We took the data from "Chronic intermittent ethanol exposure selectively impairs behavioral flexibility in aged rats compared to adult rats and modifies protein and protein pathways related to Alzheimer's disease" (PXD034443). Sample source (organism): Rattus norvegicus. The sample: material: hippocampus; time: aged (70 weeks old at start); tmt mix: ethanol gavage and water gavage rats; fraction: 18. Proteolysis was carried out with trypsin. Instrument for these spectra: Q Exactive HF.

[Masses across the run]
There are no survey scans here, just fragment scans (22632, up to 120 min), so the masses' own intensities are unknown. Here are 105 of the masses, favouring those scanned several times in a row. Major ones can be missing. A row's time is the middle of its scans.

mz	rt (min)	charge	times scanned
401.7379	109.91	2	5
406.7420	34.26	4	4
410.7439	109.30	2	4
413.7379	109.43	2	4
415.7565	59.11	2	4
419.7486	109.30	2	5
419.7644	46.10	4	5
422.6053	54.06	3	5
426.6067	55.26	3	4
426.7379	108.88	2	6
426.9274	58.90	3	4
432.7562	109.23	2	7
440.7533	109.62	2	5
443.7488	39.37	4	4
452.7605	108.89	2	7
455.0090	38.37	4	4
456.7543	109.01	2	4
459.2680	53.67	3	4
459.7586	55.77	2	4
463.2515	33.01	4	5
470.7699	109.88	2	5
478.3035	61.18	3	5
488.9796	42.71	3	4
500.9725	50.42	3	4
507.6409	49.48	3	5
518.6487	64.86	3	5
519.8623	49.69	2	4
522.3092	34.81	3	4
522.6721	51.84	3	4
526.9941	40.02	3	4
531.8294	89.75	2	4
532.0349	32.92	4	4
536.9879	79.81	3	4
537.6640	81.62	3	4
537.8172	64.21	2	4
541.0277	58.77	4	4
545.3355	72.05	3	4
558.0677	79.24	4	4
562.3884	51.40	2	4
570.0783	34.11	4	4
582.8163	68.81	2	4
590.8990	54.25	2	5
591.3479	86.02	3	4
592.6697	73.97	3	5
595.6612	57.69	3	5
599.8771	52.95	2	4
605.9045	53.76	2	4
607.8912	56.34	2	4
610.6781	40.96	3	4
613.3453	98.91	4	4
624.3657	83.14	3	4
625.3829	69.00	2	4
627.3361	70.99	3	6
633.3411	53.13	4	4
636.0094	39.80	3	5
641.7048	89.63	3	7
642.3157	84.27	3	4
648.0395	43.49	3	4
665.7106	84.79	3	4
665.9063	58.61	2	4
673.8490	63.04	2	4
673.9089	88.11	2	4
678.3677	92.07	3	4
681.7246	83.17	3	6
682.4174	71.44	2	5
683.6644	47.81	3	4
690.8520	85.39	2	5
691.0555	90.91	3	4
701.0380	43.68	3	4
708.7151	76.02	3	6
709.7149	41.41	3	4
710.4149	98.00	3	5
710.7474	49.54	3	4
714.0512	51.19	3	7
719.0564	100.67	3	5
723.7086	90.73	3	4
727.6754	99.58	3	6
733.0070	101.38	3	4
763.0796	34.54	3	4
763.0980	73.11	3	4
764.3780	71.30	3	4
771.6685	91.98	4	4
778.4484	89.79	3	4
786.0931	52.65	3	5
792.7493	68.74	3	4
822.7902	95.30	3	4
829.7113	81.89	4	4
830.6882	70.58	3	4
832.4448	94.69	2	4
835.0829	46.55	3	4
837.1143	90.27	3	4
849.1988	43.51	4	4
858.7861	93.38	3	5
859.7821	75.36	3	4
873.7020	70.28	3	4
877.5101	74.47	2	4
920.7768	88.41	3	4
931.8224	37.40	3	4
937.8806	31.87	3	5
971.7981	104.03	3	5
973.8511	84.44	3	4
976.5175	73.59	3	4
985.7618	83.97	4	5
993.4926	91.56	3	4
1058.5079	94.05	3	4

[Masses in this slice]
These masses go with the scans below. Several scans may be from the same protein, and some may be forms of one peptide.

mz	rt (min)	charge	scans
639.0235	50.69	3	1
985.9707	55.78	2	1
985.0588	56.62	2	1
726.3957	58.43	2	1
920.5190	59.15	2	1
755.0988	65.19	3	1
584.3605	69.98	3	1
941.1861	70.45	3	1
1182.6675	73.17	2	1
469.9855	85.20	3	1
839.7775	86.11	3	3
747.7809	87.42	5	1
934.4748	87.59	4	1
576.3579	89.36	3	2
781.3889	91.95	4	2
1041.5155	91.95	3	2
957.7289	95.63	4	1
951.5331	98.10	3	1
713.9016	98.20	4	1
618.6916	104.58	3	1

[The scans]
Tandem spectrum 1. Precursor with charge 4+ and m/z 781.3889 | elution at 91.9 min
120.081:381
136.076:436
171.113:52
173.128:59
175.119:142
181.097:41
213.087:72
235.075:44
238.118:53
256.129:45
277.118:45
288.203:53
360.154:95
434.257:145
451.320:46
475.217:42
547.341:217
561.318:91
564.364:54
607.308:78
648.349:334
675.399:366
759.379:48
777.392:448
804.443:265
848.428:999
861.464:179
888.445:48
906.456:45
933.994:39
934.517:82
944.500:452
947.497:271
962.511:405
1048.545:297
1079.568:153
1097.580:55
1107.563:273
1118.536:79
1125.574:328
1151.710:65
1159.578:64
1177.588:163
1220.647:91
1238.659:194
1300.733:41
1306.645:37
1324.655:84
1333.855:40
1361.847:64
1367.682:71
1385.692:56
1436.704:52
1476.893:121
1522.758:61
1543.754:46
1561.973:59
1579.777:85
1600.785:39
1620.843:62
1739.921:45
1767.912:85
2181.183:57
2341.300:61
Labelled peaks: imm. F (120.081), imm. Y (136.076), int VA (171.113), y(1) (175.119), int M(+15.99)S (235.075), int GPT-H2O (238.118), int GPT (256.129), int FE (277.118), y(2) (288.203), b(1) (434.257), int PTFE (475.217), b(2) (547.341), y(4) (561.318), y(5) (648.349), b(3) (675.399), y(6)-H2O (759.379), y(6) (777.392), b(4) (804.443), y(7) (848.428), b(5) (861.464), a(6) (934.517), b(6)-H2O (944.500), y(8) (947.497), b(6) (962.511), y(9) (1048.545), a(7) (1097.580), b(7)-H2O (1107.563), b(7) (1125.574), y(10)-H2O (1159.578), y(10) (1177.588), b(8)-H2O (1220.647), b(8) (1238.659), y(11)-H2O (1306.645), y(11) (1324.655), b(9)-H2O (1367.682), b(9) (1385.692), y(13) (1522.758), b(11) (1543.754), y(14) (1579.777), b(12) (1600.785)
Peptide candidates:
1) (+304.21)-ELQEGTYIM(+15.99)SAGPTFETVAESC(+57.02)LLR (very high, 99%)
Protein: Purine nucleoside phosphorylase (Pnp, P85973)

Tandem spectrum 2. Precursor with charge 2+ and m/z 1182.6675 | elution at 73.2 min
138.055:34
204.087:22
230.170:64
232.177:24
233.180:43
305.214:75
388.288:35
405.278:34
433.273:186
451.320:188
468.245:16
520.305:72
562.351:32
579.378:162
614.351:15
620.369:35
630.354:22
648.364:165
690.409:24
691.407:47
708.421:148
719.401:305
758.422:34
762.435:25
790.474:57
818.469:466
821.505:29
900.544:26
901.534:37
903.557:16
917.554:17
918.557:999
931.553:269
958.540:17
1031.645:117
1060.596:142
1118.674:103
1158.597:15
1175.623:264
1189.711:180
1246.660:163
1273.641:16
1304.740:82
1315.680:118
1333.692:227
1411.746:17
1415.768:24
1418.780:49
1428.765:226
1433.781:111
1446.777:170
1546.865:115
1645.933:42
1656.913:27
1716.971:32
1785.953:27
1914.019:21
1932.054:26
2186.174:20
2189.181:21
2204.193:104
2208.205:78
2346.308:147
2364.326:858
Labelled peaks: cleaved tag (305.214), a(1) (405.278), b(1) (433.273), y(1) (451.320), int PLEQ (468.245), b(2) (520.305), y(2)-NH3 (562.351), y(2) (579.378), a(3) (620.369), b(3)-H2O (630.354), b(3) (648.364), y(3)-H2O (690.409), a(4) (691.407), y(3) (708.421), b(4) (719.401), a(5) (790.474), b(5) (818.469), y(4) (821.505), y(5)-H2O (900.544), y(5)-NH3 (901.534), a(6) (903.557), y(5) (918.557), b(6) (931.553), y(6) (1031.645), b(7) (1060.596), y(7) (1118.674), b(8)-NH3 (1158.597), b(8) (1175.623), y(8) (1189.711), b(9) (1246.660), y(9) (1304.740), b(10)-H2O (1315.680), b(10) (1333.692), y(10)-H2O (1415.768), a(11) (1418.780), b(11)-H2O (1428.765), y(10) (1433.781), b(11) (1446.777), y(11) (1546.865), y(12) (1645.933), b(13) (1656.913), y(13) (1716.971), b(14) (1785.953), b(15) (1914.019), y(15) (1932.054), prec (2364.326)
Peptide candidates:
1) (+304.21)-QSQAVIEDASLPLEQK(+304.21) (very high, 99%)
Protein: IQ motif containing GTPase activating protein 2 (Iqgap2, A0A8I6AM38)

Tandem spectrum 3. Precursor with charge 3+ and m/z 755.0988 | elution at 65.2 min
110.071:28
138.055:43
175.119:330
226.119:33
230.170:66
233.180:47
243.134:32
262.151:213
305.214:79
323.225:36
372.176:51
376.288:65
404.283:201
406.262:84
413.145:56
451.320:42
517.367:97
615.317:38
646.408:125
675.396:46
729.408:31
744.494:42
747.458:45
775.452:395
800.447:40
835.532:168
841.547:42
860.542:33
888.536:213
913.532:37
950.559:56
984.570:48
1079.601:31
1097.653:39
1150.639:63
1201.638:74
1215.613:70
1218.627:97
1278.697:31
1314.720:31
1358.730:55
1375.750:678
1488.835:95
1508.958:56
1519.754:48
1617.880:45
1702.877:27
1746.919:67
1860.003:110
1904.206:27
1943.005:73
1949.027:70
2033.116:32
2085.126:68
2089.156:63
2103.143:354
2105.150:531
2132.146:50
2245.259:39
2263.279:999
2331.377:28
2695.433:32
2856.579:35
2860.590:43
Labelled peaks: y(1) (175.119), int PQ (226.119), int IE (243.134), cleaved tag (305.214), int IEE (372.176), a(1) (376.288), b(1) (404.283), b(2) (517.367), b(3) (646.408), a(4) (747.458), b(4) (775.452), y(4) (835.532), a(5) (860.542), b(5) (888.536), y(5) (950.559), y(6) (1079.601), y(7) (1150.639), y(8) (1278.697), y(9)-NH3 (1358.730), y(9) (1375.750), y(10) (1488.835), y(11) (1617.880), y(12) (1746.919), y(13) (1860.003), b(13) (2089.156), prec (2263.279)
Peptide candidates:
1) (+304.21)-VIEEIPQAEDK(+304.21)LDR (very high, 99%)
Protein: Tumor necrosis factor receptor superfamily member 21 (Tnfrsf21, D3ZF92)

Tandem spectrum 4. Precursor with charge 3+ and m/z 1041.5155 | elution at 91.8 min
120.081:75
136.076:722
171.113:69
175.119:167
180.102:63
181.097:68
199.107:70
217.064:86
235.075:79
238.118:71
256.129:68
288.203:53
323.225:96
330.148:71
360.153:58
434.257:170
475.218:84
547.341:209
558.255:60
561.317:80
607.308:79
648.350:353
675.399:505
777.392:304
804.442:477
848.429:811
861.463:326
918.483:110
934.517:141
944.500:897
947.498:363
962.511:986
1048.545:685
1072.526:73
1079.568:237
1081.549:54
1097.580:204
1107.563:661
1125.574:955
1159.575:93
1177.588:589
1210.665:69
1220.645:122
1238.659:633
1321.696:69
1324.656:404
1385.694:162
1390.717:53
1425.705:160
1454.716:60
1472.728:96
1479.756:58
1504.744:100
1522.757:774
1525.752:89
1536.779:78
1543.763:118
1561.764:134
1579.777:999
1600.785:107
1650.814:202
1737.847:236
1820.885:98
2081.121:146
The same neutral mass as scan 1, at another charge and at about the same time. Recurring here: scan 1's y(6), y(7), y(8), y(9), y(10), y(11), y(13) and y(14).
Labelled peaks: imm. F (120.081), imm. Y (136.076), int VA (171.113), y(1) (175.119), int PT-H2O (181.097), int PT (199.107), int M(+15.99)S-H2O (217.064), int M(+15.99)S (235.075), int GPT-H2O (238.118), int GPT (256.129), y(2) (288.203), b(1) (434.257), int PTFE (475.218), b(2) (547.341), y(4) (561.317), y(5) (648.350), b(3) (675.399), y(6) (777.392), b(4) (804.442), y(7) (848.429), b(5) (861.463), a(6) (934.517), b(6)-H2O (944.500), y(8) (947.498), b(6) (962.511), y(9) (1048.545), a(7) (1097.580), b(7)-H2O (1107.563), b(7) (1125.574), y(10)-H2O (1159.575), y(10) (1177.588), a(8) (1210.665), b(8)-H2O (1220.645), b(8) (1238.659), b(9)-CH4SO (1321.696), y(11) (1324.656), b(9) (1385.694), y(12) (1425.705), b(10)-H2O (1454.716), b(10) (1472.728), b(11)-CH4SO (1479.756), y(13)-H2O (1504.744), y(13) (1522.757), b(11)-H2O (1525.752), b(12)-CH4SO (1536.779), b(11) (1543.763), y(14)-H2O (1561.764), y(14) (1579.777), b(12) (1600.785), y(15) (1650.814), y(16) (1737.847), y(17)-CH4SO (1820.885)
Peptide candidates:
1) (+304.21)-ELQEGTYIM(+15.99)SAGPTFETVAESC(+57.02)LLR (very high, 99%)
Protein: Purine nucleoside phosphorylase (Pnp, P85973)

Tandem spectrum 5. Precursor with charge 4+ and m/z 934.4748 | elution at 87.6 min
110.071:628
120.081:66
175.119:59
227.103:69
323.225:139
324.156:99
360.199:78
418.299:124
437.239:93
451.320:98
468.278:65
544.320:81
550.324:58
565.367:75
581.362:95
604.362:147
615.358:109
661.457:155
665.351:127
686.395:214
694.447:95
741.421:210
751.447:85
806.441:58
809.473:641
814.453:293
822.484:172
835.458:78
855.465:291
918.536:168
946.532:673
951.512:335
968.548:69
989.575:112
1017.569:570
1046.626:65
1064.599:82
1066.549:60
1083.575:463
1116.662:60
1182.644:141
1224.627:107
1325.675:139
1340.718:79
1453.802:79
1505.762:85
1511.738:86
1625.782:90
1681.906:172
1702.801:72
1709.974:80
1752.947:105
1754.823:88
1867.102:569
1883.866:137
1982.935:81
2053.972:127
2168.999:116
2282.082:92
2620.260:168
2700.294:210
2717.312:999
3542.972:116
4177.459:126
Labelled peaks: imm. H (110.071), y(1) (175.119), int PE (227.103), int PPE (324.156), y(3) (360.199), int PPEI (437.239), b(1) (468.278), y(5) (544.320), int PPEIL (550.324), b(2) (581.362), y(6) (615.358), int PPEILD (665.351), y(7) (686.395), b(3) (694.447), b(4) (809.473), y(8) (814.453), a(5) (918.536), b(5) (946.532), y(9) (951.512), a(6) (989.575), b(6) (1017.569), y(10) (1064.599), y(11) (1224.627), y(12) (1325.675), b(9) (1340.718), b(10) (1453.802), y(14) (1511.738), y(15) (1625.782), b(12) (1681.906), b(13) (1752.947), y(16) (1754.823), y(17) (1883.866), y(18) (1982.935), y(19) (2053.972), y(20) (2168.999), y(21) (2282.082), y(25)-H2O (2700.294)
Peptide candidates:
1) (+304.21)-YLLDHAPPEILDAVEENGETC(+57.02)LHQAAALGQR (very high, 99%)
Protein: Diacylglycerol kinase zeta (Dgkz, O08560)

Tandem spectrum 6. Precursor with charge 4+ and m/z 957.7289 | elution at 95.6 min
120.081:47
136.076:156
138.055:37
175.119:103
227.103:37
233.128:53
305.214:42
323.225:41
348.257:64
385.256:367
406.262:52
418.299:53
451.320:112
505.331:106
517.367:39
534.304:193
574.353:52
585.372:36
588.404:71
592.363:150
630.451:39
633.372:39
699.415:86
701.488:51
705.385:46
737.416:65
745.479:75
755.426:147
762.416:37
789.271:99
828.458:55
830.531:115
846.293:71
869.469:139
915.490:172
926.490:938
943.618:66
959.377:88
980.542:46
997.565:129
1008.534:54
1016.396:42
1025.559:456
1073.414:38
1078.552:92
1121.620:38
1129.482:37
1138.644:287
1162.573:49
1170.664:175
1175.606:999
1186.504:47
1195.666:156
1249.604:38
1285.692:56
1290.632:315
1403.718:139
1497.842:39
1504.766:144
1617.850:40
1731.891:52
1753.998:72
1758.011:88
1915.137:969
Labelled peaks: imm. Y (136.076), y(1) (175.119), int PE (227.103), cleaved tag (305.214), y(3) (385.256), b(1) (406.262), b(2) (505.331), b(3)-H2O (574.353), y(5) (585.372), b(3) (592.363), y(6) (699.415), b(4)-H2O (737.416), b(4) (755.426), y(7) (828.458), b(5) (869.469), y(8) (915.490), b(6) (926.490), a(7) (997.565), b(7)-NH3 (1008.534), b(7) (1025.559), y(9) (1078.552), b(8)-NH3 (1121.620), b(8) (1138.644), y(10) (1175.606), b(9) (1195.666), y(11) (1290.632), y(12) (1403.718), y(13) (1504.766), y(14) (1617.850), y(15) (1731.891)
Peptide candidates:
1) (+304.21)-TVSYNGVLGPEC(+57.02)GTEDINLTLDPYSENSIPLR (very high, 99%)
Protein: Protein-glutamine gamma-glutamyltransferase 2 (Tgm2, Q9WVJ6)

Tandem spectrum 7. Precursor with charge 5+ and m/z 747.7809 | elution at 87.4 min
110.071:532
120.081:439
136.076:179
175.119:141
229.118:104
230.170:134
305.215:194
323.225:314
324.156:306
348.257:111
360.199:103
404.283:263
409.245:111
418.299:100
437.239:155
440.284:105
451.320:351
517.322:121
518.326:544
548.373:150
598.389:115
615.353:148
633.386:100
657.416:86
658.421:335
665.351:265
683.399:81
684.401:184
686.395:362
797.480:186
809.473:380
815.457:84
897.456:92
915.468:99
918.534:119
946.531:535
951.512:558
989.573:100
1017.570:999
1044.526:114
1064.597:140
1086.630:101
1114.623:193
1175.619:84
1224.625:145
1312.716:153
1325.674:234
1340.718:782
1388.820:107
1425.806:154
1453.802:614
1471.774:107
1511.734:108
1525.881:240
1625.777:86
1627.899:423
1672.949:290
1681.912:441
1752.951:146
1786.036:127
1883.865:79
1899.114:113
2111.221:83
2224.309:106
Same neutral mass as scan 5, in a different charge state and at about the same time. The peaks in common include scan 5's y(7), y(9), y(10), y(11), y(12), y(14), y(15) and y(17).
Labelled peaks: imm. H (110.071), imm. Y (136.076), y(1) (175.119), int LD (229.118), cleaved tag (305.215), int PPE (324.156), y(3) (360.199), int PPEI (437.239), a(1) (440.284), y(6) (615.353), int PPEILD (665.351), y(7) (686.395), b(4) (809.473), a(5) (918.534), b(5) (946.531), y(9) (951.512), a(6) (989.573), b(6) (1017.570), y(10) (1064.597), a(7) (1086.630), b(7) (1114.623), y(11) (1224.625), a(9) (1312.716), y(12) (1325.674), b(9) (1340.718), a(10) (1425.806), b(10) (1453.802), y(14) (1511.734), y(15) (1625.777), b(12) (1681.912), b(13) (1752.951), y(17) (1883.865)
Peptide candidates:
1) (+304.21)-YLLDHAPPEILDAVEENGETC(+57.02)LHQAAALGQR (very high, 98%)
Protein: Diacylglycerol kinase zeta (Dgkz, O08560)

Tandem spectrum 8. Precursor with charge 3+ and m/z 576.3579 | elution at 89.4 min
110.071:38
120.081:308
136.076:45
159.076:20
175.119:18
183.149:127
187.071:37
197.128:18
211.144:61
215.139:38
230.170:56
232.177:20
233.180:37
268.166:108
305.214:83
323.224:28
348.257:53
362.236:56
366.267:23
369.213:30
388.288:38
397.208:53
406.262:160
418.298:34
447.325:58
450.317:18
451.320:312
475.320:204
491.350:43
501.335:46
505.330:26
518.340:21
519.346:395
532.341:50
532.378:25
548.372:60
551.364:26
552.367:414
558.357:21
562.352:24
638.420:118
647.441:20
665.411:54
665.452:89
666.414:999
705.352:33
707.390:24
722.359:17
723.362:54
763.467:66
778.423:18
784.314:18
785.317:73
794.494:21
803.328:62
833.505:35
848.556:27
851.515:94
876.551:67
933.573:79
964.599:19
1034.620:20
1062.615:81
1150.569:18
Labelled peaks: imm. F (120.081), int GE-CO (159.076), int PL-CO (183.149), int GE (187.071), int LT-H2O (197.128), int PL (211.144), int LT (215.139), int PLG (268.166), cleaved tag (305.214), int PLGE (397.208), b(1) (406.262), y(1) (451.320), a(2) (491.350), b(2)-H2O (501.335), b(2) (519.346), y(2) (552.367), a(3) (638.420), y(3)-H2O (647.441), y(3) (665.452), b(3) (666.414), b(4) (763.467), y(4) (794.494), y(5)-H2O (833.505), a(5) (848.556), y(5) (851.515), b(5) (876.551), b(6) (933.573), y(6) (964.599), a(7) (1034.620), b(7) (1062.615)
Peptide candidates:
1) (+304.21)-TIFPLGELTK(+304.21) (very high, 99%)
Protein: Mitochondrial tRNA-specific 2-thiouridylase 1 (Trmu, B1WC37)

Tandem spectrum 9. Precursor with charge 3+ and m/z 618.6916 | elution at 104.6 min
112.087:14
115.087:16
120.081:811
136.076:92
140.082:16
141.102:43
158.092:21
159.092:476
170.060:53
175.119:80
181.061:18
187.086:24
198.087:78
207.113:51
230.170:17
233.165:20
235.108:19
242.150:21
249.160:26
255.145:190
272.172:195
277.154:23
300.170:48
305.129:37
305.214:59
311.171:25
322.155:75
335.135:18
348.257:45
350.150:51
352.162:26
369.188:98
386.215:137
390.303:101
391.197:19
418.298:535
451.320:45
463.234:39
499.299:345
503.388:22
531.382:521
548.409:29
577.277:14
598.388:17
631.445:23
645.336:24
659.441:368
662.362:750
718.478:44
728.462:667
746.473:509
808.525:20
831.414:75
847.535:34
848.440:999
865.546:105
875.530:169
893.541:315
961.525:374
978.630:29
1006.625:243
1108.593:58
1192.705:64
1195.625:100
Labelled peaks: imm. R-NH3 (112.087), imm. F (120.081), imm. Y (136.076), y(1)-NH3 (158.092), imm. W (159.092), y(1) (175.119), int SF-CO (207.113), int SF (235.108), int IQ (242.150), int YL-CO (249.160), y(2)-NH3 (255.145), y(2) (272.172), int YL (277.154), int LW (300.170), cleaved tag (305.214), int WY-CO (322.155), int WY (350.150), y(3)-NH3 (369.188), y(3) (386.215), a(1) (390.303), int YLN (391.197), b(1) (418.298), int LWY (463.234), y(4) (499.299), a(2) (503.388), b(2) (531.382), int WYLN (577.277), a(3) (631.445), y(5)-NH3 (645.336), b(3) (659.441), y(5) (662.362), a(4) (718.478), b(4)-H2O (728.462), b(4) (746.473), y(6)-NH3 (831.414), y(6) (848.440), a(5) (865.546), b(5)-H2O (875.530), b(5) (893.541), y(7) (961.525), a(6) (978.630), b(6) (1006.625), y(8) (1108.593), b(7) (1192.705), y(9) (1195.625)
Peptide candidates:
1) (+304.21)-IIQSFLWYLNPR (very high, 99%)
Protein: Diacylglycerol kinase zeta (Dgkz, O08560)

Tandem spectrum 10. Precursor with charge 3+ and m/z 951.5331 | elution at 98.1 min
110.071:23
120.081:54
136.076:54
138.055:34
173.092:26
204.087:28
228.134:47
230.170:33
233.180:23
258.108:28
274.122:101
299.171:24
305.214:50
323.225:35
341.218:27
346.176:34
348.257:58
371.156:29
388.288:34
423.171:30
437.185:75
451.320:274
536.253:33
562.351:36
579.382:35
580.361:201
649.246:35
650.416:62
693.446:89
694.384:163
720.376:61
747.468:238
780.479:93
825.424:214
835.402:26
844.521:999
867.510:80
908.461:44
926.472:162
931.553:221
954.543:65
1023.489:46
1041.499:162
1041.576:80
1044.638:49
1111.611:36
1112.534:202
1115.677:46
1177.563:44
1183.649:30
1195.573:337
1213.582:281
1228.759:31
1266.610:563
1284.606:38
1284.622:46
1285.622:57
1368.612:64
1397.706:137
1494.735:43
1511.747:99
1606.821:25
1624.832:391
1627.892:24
Labelled peaks: imm. F (120.081), int AT (173.092), int LN (228.134), int ALN (299.171), cleaved tag (305.214), int LNI (341.218), y(1) (451.320), y(2)-NH3 (562.351), y(2) (579.382), y(3) (650.416), b(5) (694.384), y(4) (747.468), b(6) (825.424), y(5) (844.521), b(7)-H2O (908.461), b(7) (926.472), y(6) (931.553), b(8)-H2O (1023.489), b(8) (1041.499), y(7) (1044.638), b(9) (1112.534), y(8) (1115.677), b(10)-H2O (1195.573), b(10) (1213.582), y(9) (1228.759), b(11)-H2O (1266.610), b(11) (1284.622), b(11) 13C (1285.622), b(12) (1397.706), b(13) (1511.747), b(14)-H2O (1606.821), b(14) (1624.832)
Peptide candidates:
1) (+304.21)-GFGGAMTDATALNILALSPPAQK(+304.21) (very high, 99%)
Protein: Glucosylceramidase (Gba1, B2RYC9)

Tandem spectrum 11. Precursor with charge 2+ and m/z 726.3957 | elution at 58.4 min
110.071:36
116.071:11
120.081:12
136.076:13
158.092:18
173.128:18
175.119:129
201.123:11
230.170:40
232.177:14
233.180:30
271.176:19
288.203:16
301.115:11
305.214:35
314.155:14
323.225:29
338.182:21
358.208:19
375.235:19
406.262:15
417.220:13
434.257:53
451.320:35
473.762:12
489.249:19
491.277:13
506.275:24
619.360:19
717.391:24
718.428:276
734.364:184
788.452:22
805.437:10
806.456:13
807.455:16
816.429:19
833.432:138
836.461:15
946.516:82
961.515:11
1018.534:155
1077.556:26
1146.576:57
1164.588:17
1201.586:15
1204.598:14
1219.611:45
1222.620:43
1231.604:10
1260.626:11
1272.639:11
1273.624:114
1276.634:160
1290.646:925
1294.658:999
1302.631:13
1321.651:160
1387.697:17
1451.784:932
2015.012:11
Labelled peaks: y(1)-NH3 (158.092), y(1) (175.119), y(2)-NH3 (271.176), y(2) (288.203), int GQD (301.115), cleaved tag (305.214), y(3)-NH3 (358.208), y(3) (375.235), a(1) (406.262), b(1) (434.257), y(4)-NH3 (489.249), b(2) (491.277), y(4) (506.275), y(5) (619.360), prec-H2O++ (717.391), y(6) (718.428), b(4) (734.364), a(5) (805.437), y(7)-NH3 (816.429), b(5) (833.432), b(6) (946.516), y(8) (961.515), y(9) (1018.534), b(7) (1077.556), b(8)-H2O (1146.576), b(8) (1164.588), prec (1451.784)
Peptide candidates:
1) (+304.21)-EGQDVIMSIR (very high, 99%)
Protein: Striated muscle-specific serine/threonine-protein kinase (Speg, Q63638)

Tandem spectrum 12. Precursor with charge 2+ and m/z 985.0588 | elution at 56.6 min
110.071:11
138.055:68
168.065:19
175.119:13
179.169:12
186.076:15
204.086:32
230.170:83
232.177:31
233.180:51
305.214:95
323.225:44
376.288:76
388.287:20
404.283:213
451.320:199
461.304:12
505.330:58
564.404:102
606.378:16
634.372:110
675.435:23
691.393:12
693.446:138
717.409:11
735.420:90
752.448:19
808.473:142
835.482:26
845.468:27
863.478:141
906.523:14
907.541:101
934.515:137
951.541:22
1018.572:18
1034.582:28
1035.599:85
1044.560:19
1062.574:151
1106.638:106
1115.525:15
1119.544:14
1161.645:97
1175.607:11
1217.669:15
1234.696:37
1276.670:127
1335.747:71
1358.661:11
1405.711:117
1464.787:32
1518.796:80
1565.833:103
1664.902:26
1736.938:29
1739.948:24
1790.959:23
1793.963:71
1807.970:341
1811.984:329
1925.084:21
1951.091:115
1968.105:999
Labelled peaks: cleaved tag (305.214), a(1) (376.288), b(1) (404.283), y(1) (451.320), b(2) (505.330), y(2) (564.404), a(3) (606.378), b(3) (634.372), y(3)-H2O (675.435), y(3) (693.446), b(4)-H2O (717.409), b(4) (735.420), y(4) (808.473), a(5) (835.482), b(5)-H2O (845.468), b(5) (863.478), a(6) (906.523), y(5) (907.541), b(6) (934.515), y(6)-NH3 (1018.572), a(7) (1034.582), y(6) (1035.599), b(7)-H2O (1044.560), b(7) (1062.574), y(7) (1106.638), b(8) (1161.645), y(8)-NH3 (1217.669), y(8) (1234.696), b(9) (1276.670), y(9) (1335.747), b(10) (1405.711), y(10) (1464.787), b(11) (1518.796), y(11) (1565.833)
Peptide candidates:
1) (+304.21)-VTETQAQVDELK(+304.21) (very high, 99%)
Protein: Vesicle-associated membrane protein 7 (Vamp7, Q9JHW5)

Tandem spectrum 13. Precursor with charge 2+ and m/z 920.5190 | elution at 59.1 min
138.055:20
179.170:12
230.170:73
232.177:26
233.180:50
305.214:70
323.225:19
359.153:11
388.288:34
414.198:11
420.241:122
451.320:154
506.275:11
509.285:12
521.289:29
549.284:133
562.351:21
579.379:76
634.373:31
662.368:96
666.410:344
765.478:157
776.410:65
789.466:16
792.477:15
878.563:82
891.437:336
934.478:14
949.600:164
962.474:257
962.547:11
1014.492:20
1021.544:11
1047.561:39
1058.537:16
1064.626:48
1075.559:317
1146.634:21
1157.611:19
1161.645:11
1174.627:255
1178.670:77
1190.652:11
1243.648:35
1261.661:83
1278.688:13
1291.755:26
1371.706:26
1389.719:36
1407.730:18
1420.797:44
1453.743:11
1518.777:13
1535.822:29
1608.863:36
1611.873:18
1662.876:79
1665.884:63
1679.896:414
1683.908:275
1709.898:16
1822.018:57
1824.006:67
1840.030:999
Labelled peaks: cleaved tag (305.214), int INDA (414.198), b(1) (420.241), y(1) (451.320), a(2) (521.289), b(2) (549.284), y(2)-NH3 (562.351), y(2) (579.379), a(3) (634.373), b(3) (662.368), y(3) (666.410), y(4) (765.478), b(4) (776.410), y(5) (878.563), b(5) (891.437), a(6) (934.478), y(6) (949.600), b(6) (962.474), a(7) (1047.561), b(7)-NH3 (1058.537), y(7) (1064.626), b(7) (1075.559), a(8) (1146.634), b(8)-NH3 (1157.611), y(8)-NH3 (1161.645), b(8) (1174.627), y(8) (1178.670), b(9)-H2O (1243.648), b(9) (1261.661), y(9) (1291.755), b(10)-H2O (1371.706), b(10) (1389.719), y(10) (1420.797), prec (1840.030)
Peptide candidates:
1) (+304.21)-DEINDALVSQK(+304.21) (very high, 99%)
Protein: Serine/threonine-protein kinase MARK1 (Mark1, O08678)

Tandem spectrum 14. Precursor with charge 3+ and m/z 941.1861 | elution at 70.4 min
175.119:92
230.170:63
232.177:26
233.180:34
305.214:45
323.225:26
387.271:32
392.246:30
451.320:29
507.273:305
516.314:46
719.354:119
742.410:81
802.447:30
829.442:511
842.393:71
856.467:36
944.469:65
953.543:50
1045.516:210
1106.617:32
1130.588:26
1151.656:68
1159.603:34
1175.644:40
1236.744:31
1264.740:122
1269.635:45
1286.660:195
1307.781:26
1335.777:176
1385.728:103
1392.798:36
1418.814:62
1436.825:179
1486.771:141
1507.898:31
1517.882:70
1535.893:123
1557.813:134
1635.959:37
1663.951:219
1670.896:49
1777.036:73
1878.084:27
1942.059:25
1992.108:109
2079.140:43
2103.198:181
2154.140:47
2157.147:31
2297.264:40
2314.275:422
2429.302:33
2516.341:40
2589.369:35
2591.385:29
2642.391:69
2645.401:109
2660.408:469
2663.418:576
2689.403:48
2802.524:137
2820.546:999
Labelled peaks: y(1) (175.119), cleaved tag (305.214), y(3) (387.271), b(1) (392.246), b(2) (507.273), y(4) (516.314), b(4) (719.354), y(6) (742.410), y(7) (829.442), y(8) (944.469), y(9) (1045.516), b(5) (1151.656), a(6) (1236.744), b(6) (1264.740), y(11)-NH3 (1269.635), y(11) (1286.660), a(7) (1307.781), b(7) (1335.777), y(12) (1385.728), b(8)-H2O (1418.814), b(8) (1436.825), y(13) (1486.771), a(9) (1507.898), b(9)-H2O (1517.882), b(9) (1535.893), y(14) (1557.813), a(10) (1635.959), b(10) (1663.951), y(15) (1670.896), b(11) (1777.036), b(12) (1878.084), y(16) (2103.198), y(18)-H2O (2297.264)
Peptide candidates:
1) (+304.21)-SDPDK(+304.21)LATVQITDSPEEIVR (very high, 99%)
Protein: tryptophan--tRNA ligase (Wars2, F1M8H2)

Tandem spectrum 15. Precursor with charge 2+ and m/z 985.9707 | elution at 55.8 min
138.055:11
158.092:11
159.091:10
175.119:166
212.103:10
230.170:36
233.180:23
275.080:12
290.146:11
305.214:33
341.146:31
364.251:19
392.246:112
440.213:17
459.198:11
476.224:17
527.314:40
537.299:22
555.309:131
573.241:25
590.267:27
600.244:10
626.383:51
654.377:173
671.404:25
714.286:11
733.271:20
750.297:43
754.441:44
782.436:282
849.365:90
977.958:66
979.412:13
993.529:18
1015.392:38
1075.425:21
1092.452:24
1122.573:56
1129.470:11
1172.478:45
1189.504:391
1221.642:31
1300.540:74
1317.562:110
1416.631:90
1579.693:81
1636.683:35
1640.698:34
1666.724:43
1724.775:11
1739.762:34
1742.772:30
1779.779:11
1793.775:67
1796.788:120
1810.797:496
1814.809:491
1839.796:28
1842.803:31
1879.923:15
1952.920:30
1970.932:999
Labelled peaks: y(1)-NH3 (158.092), imm. W (159.091), y(1) (175.119), int PN (212.103), int C(+57.02)N (275.080), y(2) (290.146), cleaved tag (305.214), int PNE (341.146), a(1) (364.251), b(1) (392.246), int PNEV (440.213), y(3)-NH3 (459.198), y(3) (476.224), a(2) (527.314), b(2)-H2O (537.299), b(2) (555.309), y(4)-NH3 (573.241), y(4) (590.267), int PNEVC(+57.02) (600.244), a(3) (626.383), b(3) (654.377), int PNEVC(+57.02)N (714.286), y(5)-NH3 (733.271), y(5) (750.297), a(4) (754.441), b(4) (782.436), y(6) (849.365), b(6) (993.529), y(8)-NH3 (1075.425), y(8) (1092.452), b(7) (1122.573), y(9)-NH3 (1172.478), y(9) (1189.504), b(8) (1221.642), y(10)-NH3 (1300.540), y(10) (1317.562), y(11) (1416.631), y(12) (1579.693), b(12)-NH3 (1779.779), prec (1970.932)
Peptide candidates:
1) (+304.21)-SYVQPNEVC(+57.02)NWDR (very high, 99%)
Protein: Myeloid-associated differentiation marker (Myadm, Q6VBQ5)

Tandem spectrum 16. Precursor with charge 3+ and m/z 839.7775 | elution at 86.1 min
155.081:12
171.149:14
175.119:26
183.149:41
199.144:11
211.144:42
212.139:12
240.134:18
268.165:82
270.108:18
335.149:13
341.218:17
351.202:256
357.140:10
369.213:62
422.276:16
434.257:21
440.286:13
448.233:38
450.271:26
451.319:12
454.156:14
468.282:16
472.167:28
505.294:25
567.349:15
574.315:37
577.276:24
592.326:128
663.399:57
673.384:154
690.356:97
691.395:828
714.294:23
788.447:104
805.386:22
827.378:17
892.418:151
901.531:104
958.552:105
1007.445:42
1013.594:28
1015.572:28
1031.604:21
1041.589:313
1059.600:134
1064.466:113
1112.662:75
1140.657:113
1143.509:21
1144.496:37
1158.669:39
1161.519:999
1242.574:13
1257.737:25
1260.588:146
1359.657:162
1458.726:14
Labelled peaks: int PG (155.081), int VV-CO (171.149), y(1) (175.119), int PL-CO (183.149), int VV (199.144), int PL (211.144), int PLG (268.165), int PGD (270.108), y(2) (335.149), int PGDS (357.140), int PLGT (369.213), b(1) (434.257), y(3) (448.233), int PLGTV (468.282), int PGDSD (472.167), b(2) (505.294), int PLGTVV (567.349), b(3)-H2O (574.315), y(4) (577.276), b(3) (592.326), a(4) (663.399), b(4)-H2O (673.384), y(5) (690.356), b(4) (691.395), b(5) (788.447), y(6) (805.386), y(7) (892.418), b(6) (901.531), b(7) (958.552), y(8) (1007.445), a(8) (1031.604), b(8)-H2O (1041.589), b(8) (1059.600), y(9) (1064.466), b(9)-H2O (1140.657), y(10)-H2O (1143.509), y(10)-NH3 (1144.496), b(9) (1158.669), y(10) (1161.519), y(11)-H2O (1242.574), b(10) (1257.737), y(11) (1260.588), y(12) (1359.657), y(13) (1458.726)
Peptide candidates:
1) (+304.21)-EASVPLGTVVVPGDSDLELC(+57.02)R (very high, 99%)
Protein: Diacylglycerol kinase zeta (Dgkz, O08560)

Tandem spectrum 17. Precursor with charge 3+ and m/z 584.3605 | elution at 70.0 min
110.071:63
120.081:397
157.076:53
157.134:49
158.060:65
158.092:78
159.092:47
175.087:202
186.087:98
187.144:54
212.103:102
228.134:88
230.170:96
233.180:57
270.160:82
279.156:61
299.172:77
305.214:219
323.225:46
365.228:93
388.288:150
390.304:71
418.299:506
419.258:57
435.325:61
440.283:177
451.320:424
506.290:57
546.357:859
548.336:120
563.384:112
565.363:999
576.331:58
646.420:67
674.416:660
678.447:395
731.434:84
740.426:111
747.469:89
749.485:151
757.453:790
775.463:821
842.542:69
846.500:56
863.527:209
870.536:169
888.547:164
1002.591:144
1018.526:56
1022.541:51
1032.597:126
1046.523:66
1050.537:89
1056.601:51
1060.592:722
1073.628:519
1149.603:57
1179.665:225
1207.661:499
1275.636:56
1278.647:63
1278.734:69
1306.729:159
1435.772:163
Labelled peaks: int NA-CO (158.092), int NA (186.087), int LN (228.134), int LNA (299.172), cleaved tag (305.214), a(1) (390.304), b(1) (418.299), y(1) (451.320), b(2) (546.357), y(2)-NH3 (548.336), y(2) (565.363), a(3) (646.420), b(3) (674.416), y(3) (678.447), a(4) (747.469), y(4) (749.485), b(4)-H2O (757.453), b(4) (775.463), y(5)-NH3 (846.500), y(5) (863.527), b(5)-H2O (870.536), b(5) (888.547), b(6) (1002.591), b(7)-NH3 (1056.601), b(7) (1073.628)
Peptide candidates:
1) (+304.21)-LQQTLNALNK(+304.21) (very high, 99%)
Protein: IQ motif containing GTPase activating protein 2 (Iqgap2, A0A8I6AM38)

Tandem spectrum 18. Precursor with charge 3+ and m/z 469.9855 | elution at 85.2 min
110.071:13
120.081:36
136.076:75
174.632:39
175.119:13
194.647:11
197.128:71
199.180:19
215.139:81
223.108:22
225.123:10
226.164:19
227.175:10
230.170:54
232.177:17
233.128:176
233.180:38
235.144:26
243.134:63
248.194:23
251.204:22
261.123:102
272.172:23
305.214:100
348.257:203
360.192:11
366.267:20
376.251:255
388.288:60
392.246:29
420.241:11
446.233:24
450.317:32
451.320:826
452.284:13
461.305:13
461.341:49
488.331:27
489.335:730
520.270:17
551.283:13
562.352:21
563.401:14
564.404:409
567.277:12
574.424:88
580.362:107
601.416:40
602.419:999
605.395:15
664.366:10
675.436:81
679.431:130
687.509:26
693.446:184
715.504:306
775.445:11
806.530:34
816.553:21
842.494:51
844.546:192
Labelled peaks: int LL-CO (199.180), int LE-CO (215.139), int LE-H2O (225.123), y(1)++ (226.164), int LL (227.175), int LE (243.134), cleaved tag (305.214), a(1) (348.257), b(1) (376.251), y(1) (451.320), a(2) (461.341), b(2) (489.335), y(2) (564.404), a(3) (574.424), b(3) (602.419), y(3)-H2O (675.436), a(4) (687.509), y(3) (693.446), b(4) (715.504), y(4) (806.530), a(5) (816.553), b(5) (844.546)
Peptide candidates:
1) (+304.21)-ALLLELK(+304.21) (very high, 98%)
Protein: Cell division cycle 34, ubiqiutin conjugating enzyme (Cdc34, D4A453)

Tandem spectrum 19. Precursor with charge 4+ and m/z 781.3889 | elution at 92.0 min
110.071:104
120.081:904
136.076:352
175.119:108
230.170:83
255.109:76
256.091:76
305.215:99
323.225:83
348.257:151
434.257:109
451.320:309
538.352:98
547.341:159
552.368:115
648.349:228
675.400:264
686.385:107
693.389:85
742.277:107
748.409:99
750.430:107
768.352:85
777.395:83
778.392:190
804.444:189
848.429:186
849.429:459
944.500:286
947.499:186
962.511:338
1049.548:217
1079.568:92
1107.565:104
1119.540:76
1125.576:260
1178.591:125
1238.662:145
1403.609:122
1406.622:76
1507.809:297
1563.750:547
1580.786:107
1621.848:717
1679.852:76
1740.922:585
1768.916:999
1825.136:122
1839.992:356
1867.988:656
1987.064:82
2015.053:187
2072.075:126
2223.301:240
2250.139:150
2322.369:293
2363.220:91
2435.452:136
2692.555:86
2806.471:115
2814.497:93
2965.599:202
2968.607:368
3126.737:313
Same precursor as scan 1 and at about the same time. The peaks in common include scan 1's b(6), b(7), b(8), y(1), y(5), y(6), y(7) and y(8).
Labelled peaks: imm. F (120.081), imm. Y (136.076), y(1) (175.119), cleaved tag (305.215), b(1) (434.257), b(2) (547.341), y(5) (648.349), b(3) (675.400), y(6) (777.395), b(4) (804.444), y(7) (848.429), b(6)-H2O (944.500), y(8) (947.499), b(6) (962.511), b(7)-H2O (1107.565), b(7) (1125.576), b(8) (1238.662)
Peptide candidates:
1) (+304.21)-ELQEGTYIM(+15.99)SAGPTFETVAESC(+57.02)LLR (very high, 99%)
Protein: Purine nucleoside phosphorylase (Pnp, P85973)

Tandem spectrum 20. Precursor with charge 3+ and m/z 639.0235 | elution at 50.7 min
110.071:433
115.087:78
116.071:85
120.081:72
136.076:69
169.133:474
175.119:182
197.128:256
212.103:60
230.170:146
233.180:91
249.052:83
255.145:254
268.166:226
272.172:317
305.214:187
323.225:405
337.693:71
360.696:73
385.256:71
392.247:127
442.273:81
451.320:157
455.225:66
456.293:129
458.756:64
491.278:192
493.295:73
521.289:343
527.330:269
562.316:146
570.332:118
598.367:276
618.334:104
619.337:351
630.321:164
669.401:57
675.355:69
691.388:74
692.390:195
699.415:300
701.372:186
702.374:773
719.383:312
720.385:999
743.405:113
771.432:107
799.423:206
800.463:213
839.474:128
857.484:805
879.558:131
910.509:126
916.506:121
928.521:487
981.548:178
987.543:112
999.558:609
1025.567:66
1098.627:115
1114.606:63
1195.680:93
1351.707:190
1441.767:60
Labelled peaks: int PV-CO (169.133), y(1) (175.119), int PV (197.128), y(2)-NH3 (255.145), int PVA (268.166), y(2) (272.172), cleaved tag (305.214), y(3) (385.256), y(4) (456.293), b(2) (491.278), y(5) (527.330), b(3) (562.316), y(6) (598.367), b(4) (619.337), a(5) (692.390), y(7) (699.415), b(5)-H2O (702.374), b(5) (720.385), b(6)-H2O (799.423), y(8) (800.463), y(9)-H2O (839.474), y(9) (857.484), y(10)-H2O (910.509), b(7) (916.506), y(10) (928.521), y(11)-H2O (981.548), b(8) (987.543), y(11) (999.558), y(12) (1098.627), y(13) (1195.680), b(14)-H2O (1441.767)
Peptide candidates:
1) (+304.21)-GEAGTPVAAGTTAAAIPR (very high, 99%)
Protein: Numb-like protein (Numbl, A1L1I3)

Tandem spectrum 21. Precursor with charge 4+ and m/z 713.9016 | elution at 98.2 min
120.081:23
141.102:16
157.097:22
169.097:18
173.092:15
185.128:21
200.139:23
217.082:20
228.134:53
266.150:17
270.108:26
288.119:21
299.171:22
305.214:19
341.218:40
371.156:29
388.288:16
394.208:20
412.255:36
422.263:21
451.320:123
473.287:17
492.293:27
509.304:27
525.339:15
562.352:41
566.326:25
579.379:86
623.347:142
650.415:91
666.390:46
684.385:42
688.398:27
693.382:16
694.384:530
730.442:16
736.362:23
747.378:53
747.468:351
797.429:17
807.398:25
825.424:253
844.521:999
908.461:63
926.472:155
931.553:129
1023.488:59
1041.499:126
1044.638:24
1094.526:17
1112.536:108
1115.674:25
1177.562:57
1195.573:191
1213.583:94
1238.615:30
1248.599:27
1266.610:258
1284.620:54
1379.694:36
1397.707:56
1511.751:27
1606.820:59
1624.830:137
The same neutral mass as scan 10, in a different charge state and at about the same time. The peaks in common include scan 10's y(1), y(2), y(3), y(4), y(5), y(6), y(7) and y(8).
Labelled peaks: imm. F (120.081), int PA-CO (141.102), int PA (169.097), int AT (173.092), int AL (185.128), int LN-CO (200.139), int TD (217.082), int LN (228.134), int PPA (266.150), int TDA-H2O (270.108), int TDA (288.119), int ALN (299.171), cleaved tag (305.214), int LNI (341.218), int PPAQ (394.208), int ALNI (412.255), y(1) (451.320), b(2) (509.304), y(2)-NH3 (562.352), b(3) (566.326), y(2) (579.379), b(4) (623.347), y(3) (650.415), a(5) (666.390), b(5) (694.384), y(4)-NH3 (730.442), y(4) (747.468), a(6) (797.429), b(6) (825.424), y(5) (844.521), b(7)-H2O (908.461), b(7) (926.472), y(6) (931.553), b(8)-H2O (1023.488), b(8) (1041.499), y(7) (1044.638), b(9)-H2O (1094.526), b(9) (1112.536), y(8) (1115.674), b(10)-H2O (1195.573), b(10) (1213.583), b(11)-H2O (1266.610), b(11) (1284.620), b(12)-H2O (1379.694), b(12) (1397.707), b(13) (1511.751), b(14)-H2O (1606.820), b(14) (1624.830)
Peptide candidates:
1) (+304.21)-GFGGAMTDATALNILALSPPAQK(+304.21) (very high, 99%)
Protein: Glucosylceramidase (Gba1, B2RYC9)

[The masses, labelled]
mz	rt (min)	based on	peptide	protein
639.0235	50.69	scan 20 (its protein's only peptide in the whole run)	(+304.21)-GEAGTPVAAGTTAAAIPR	Numbl (rests on one peptide)
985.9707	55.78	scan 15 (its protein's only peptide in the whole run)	(+304.21)-SYVQPNEVC(+57.02)NWDR	Myadm (rests on one peptide)
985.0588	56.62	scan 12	(+304.21)-VTETQAQVDELK(+304.21)	Vamp7
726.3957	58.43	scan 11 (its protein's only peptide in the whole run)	(+304.21)-EGQDVIMSIR	Speg (rests on one peptide)
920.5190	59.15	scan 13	(+304.21)-DEINDALVSQK(+304.21)	Mark1
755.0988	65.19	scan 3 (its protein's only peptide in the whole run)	(+304.21)-VIEEIPQAEDK(+304.21)LDR	Tnfrsf21 (rests on one peptide)
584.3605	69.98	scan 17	(+304.21)-LQQTLNALNK(+304.21)	Iqgap2
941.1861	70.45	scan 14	(+304.21)-SDPDK(+304.21)LATVQITDSPEEIVR	Wars2
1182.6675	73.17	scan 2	(+304.21)-QSQAVIEDASLPLEQK(+304.21)	Iqgap2
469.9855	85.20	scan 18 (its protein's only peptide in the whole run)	(+304.21)-ALLLELK(+304.21)	Cdc34 (rests on one peptide)
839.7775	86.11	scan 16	(+304.21)-EASVPLGTVVVPGDSDLELC(+57.02)R	Dgkz
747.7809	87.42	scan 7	(+304.21)-YLLDHAPPEILDAVEENGETC(+57.02)LHQAAALGQR	Dgkz
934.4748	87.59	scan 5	(+304.21)-YLLDHAPPEILDAVEENGETC(+57.02)LHQAAALGQR	Dgkz
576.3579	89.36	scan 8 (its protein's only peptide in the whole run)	(+304.21)-TIFPLGELTK(+304.21)	Trmu (rests on one peptide)
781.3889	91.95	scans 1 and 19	(+304.21)-ELQEGTYIM(+15.99)SAGPTFETVAESC(+57.02)LLR	Pnp
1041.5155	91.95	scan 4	(+304.21)-ELQEGTYIM(+15.99)SAGPTFETVAESC(+57.02)LLR	Pnp
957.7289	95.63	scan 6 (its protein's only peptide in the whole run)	(+304.21)-TVSYNGVLGPEC(+57.02)GTEDINLTLDPYSENSIPLR	Tgm2 (rests on one peptide)
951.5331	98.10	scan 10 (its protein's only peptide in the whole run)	(+304.21)-GFGGAMTDATALNILALSPPAQK(+304.21)	Gba1 (rests on one peptide)
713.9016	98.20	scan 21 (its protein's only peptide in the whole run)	(+304.21)-GFGGAMTDATALNILALSPPAQK(+304.21)	Gba1 (rests on one peptide)
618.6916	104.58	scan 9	(+304.21)-IIQSFLWYLNPR	Dgkz

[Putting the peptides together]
- Scans 2 and 17: 2 peptides of IQ motif containing GTPase activating protein 2 (Iqgap2, A0A8I6AM38). These scans cover residues 1355-1370 and 1421-1430 of its 1575 residues.
- Scans 5, 7, 9 and 16: 3 peptides of Diacylglycerol kinase zeta (Dgkz, O08560). These scans cover residues 313-324, 669-689 and 842-872 of its 929 residues.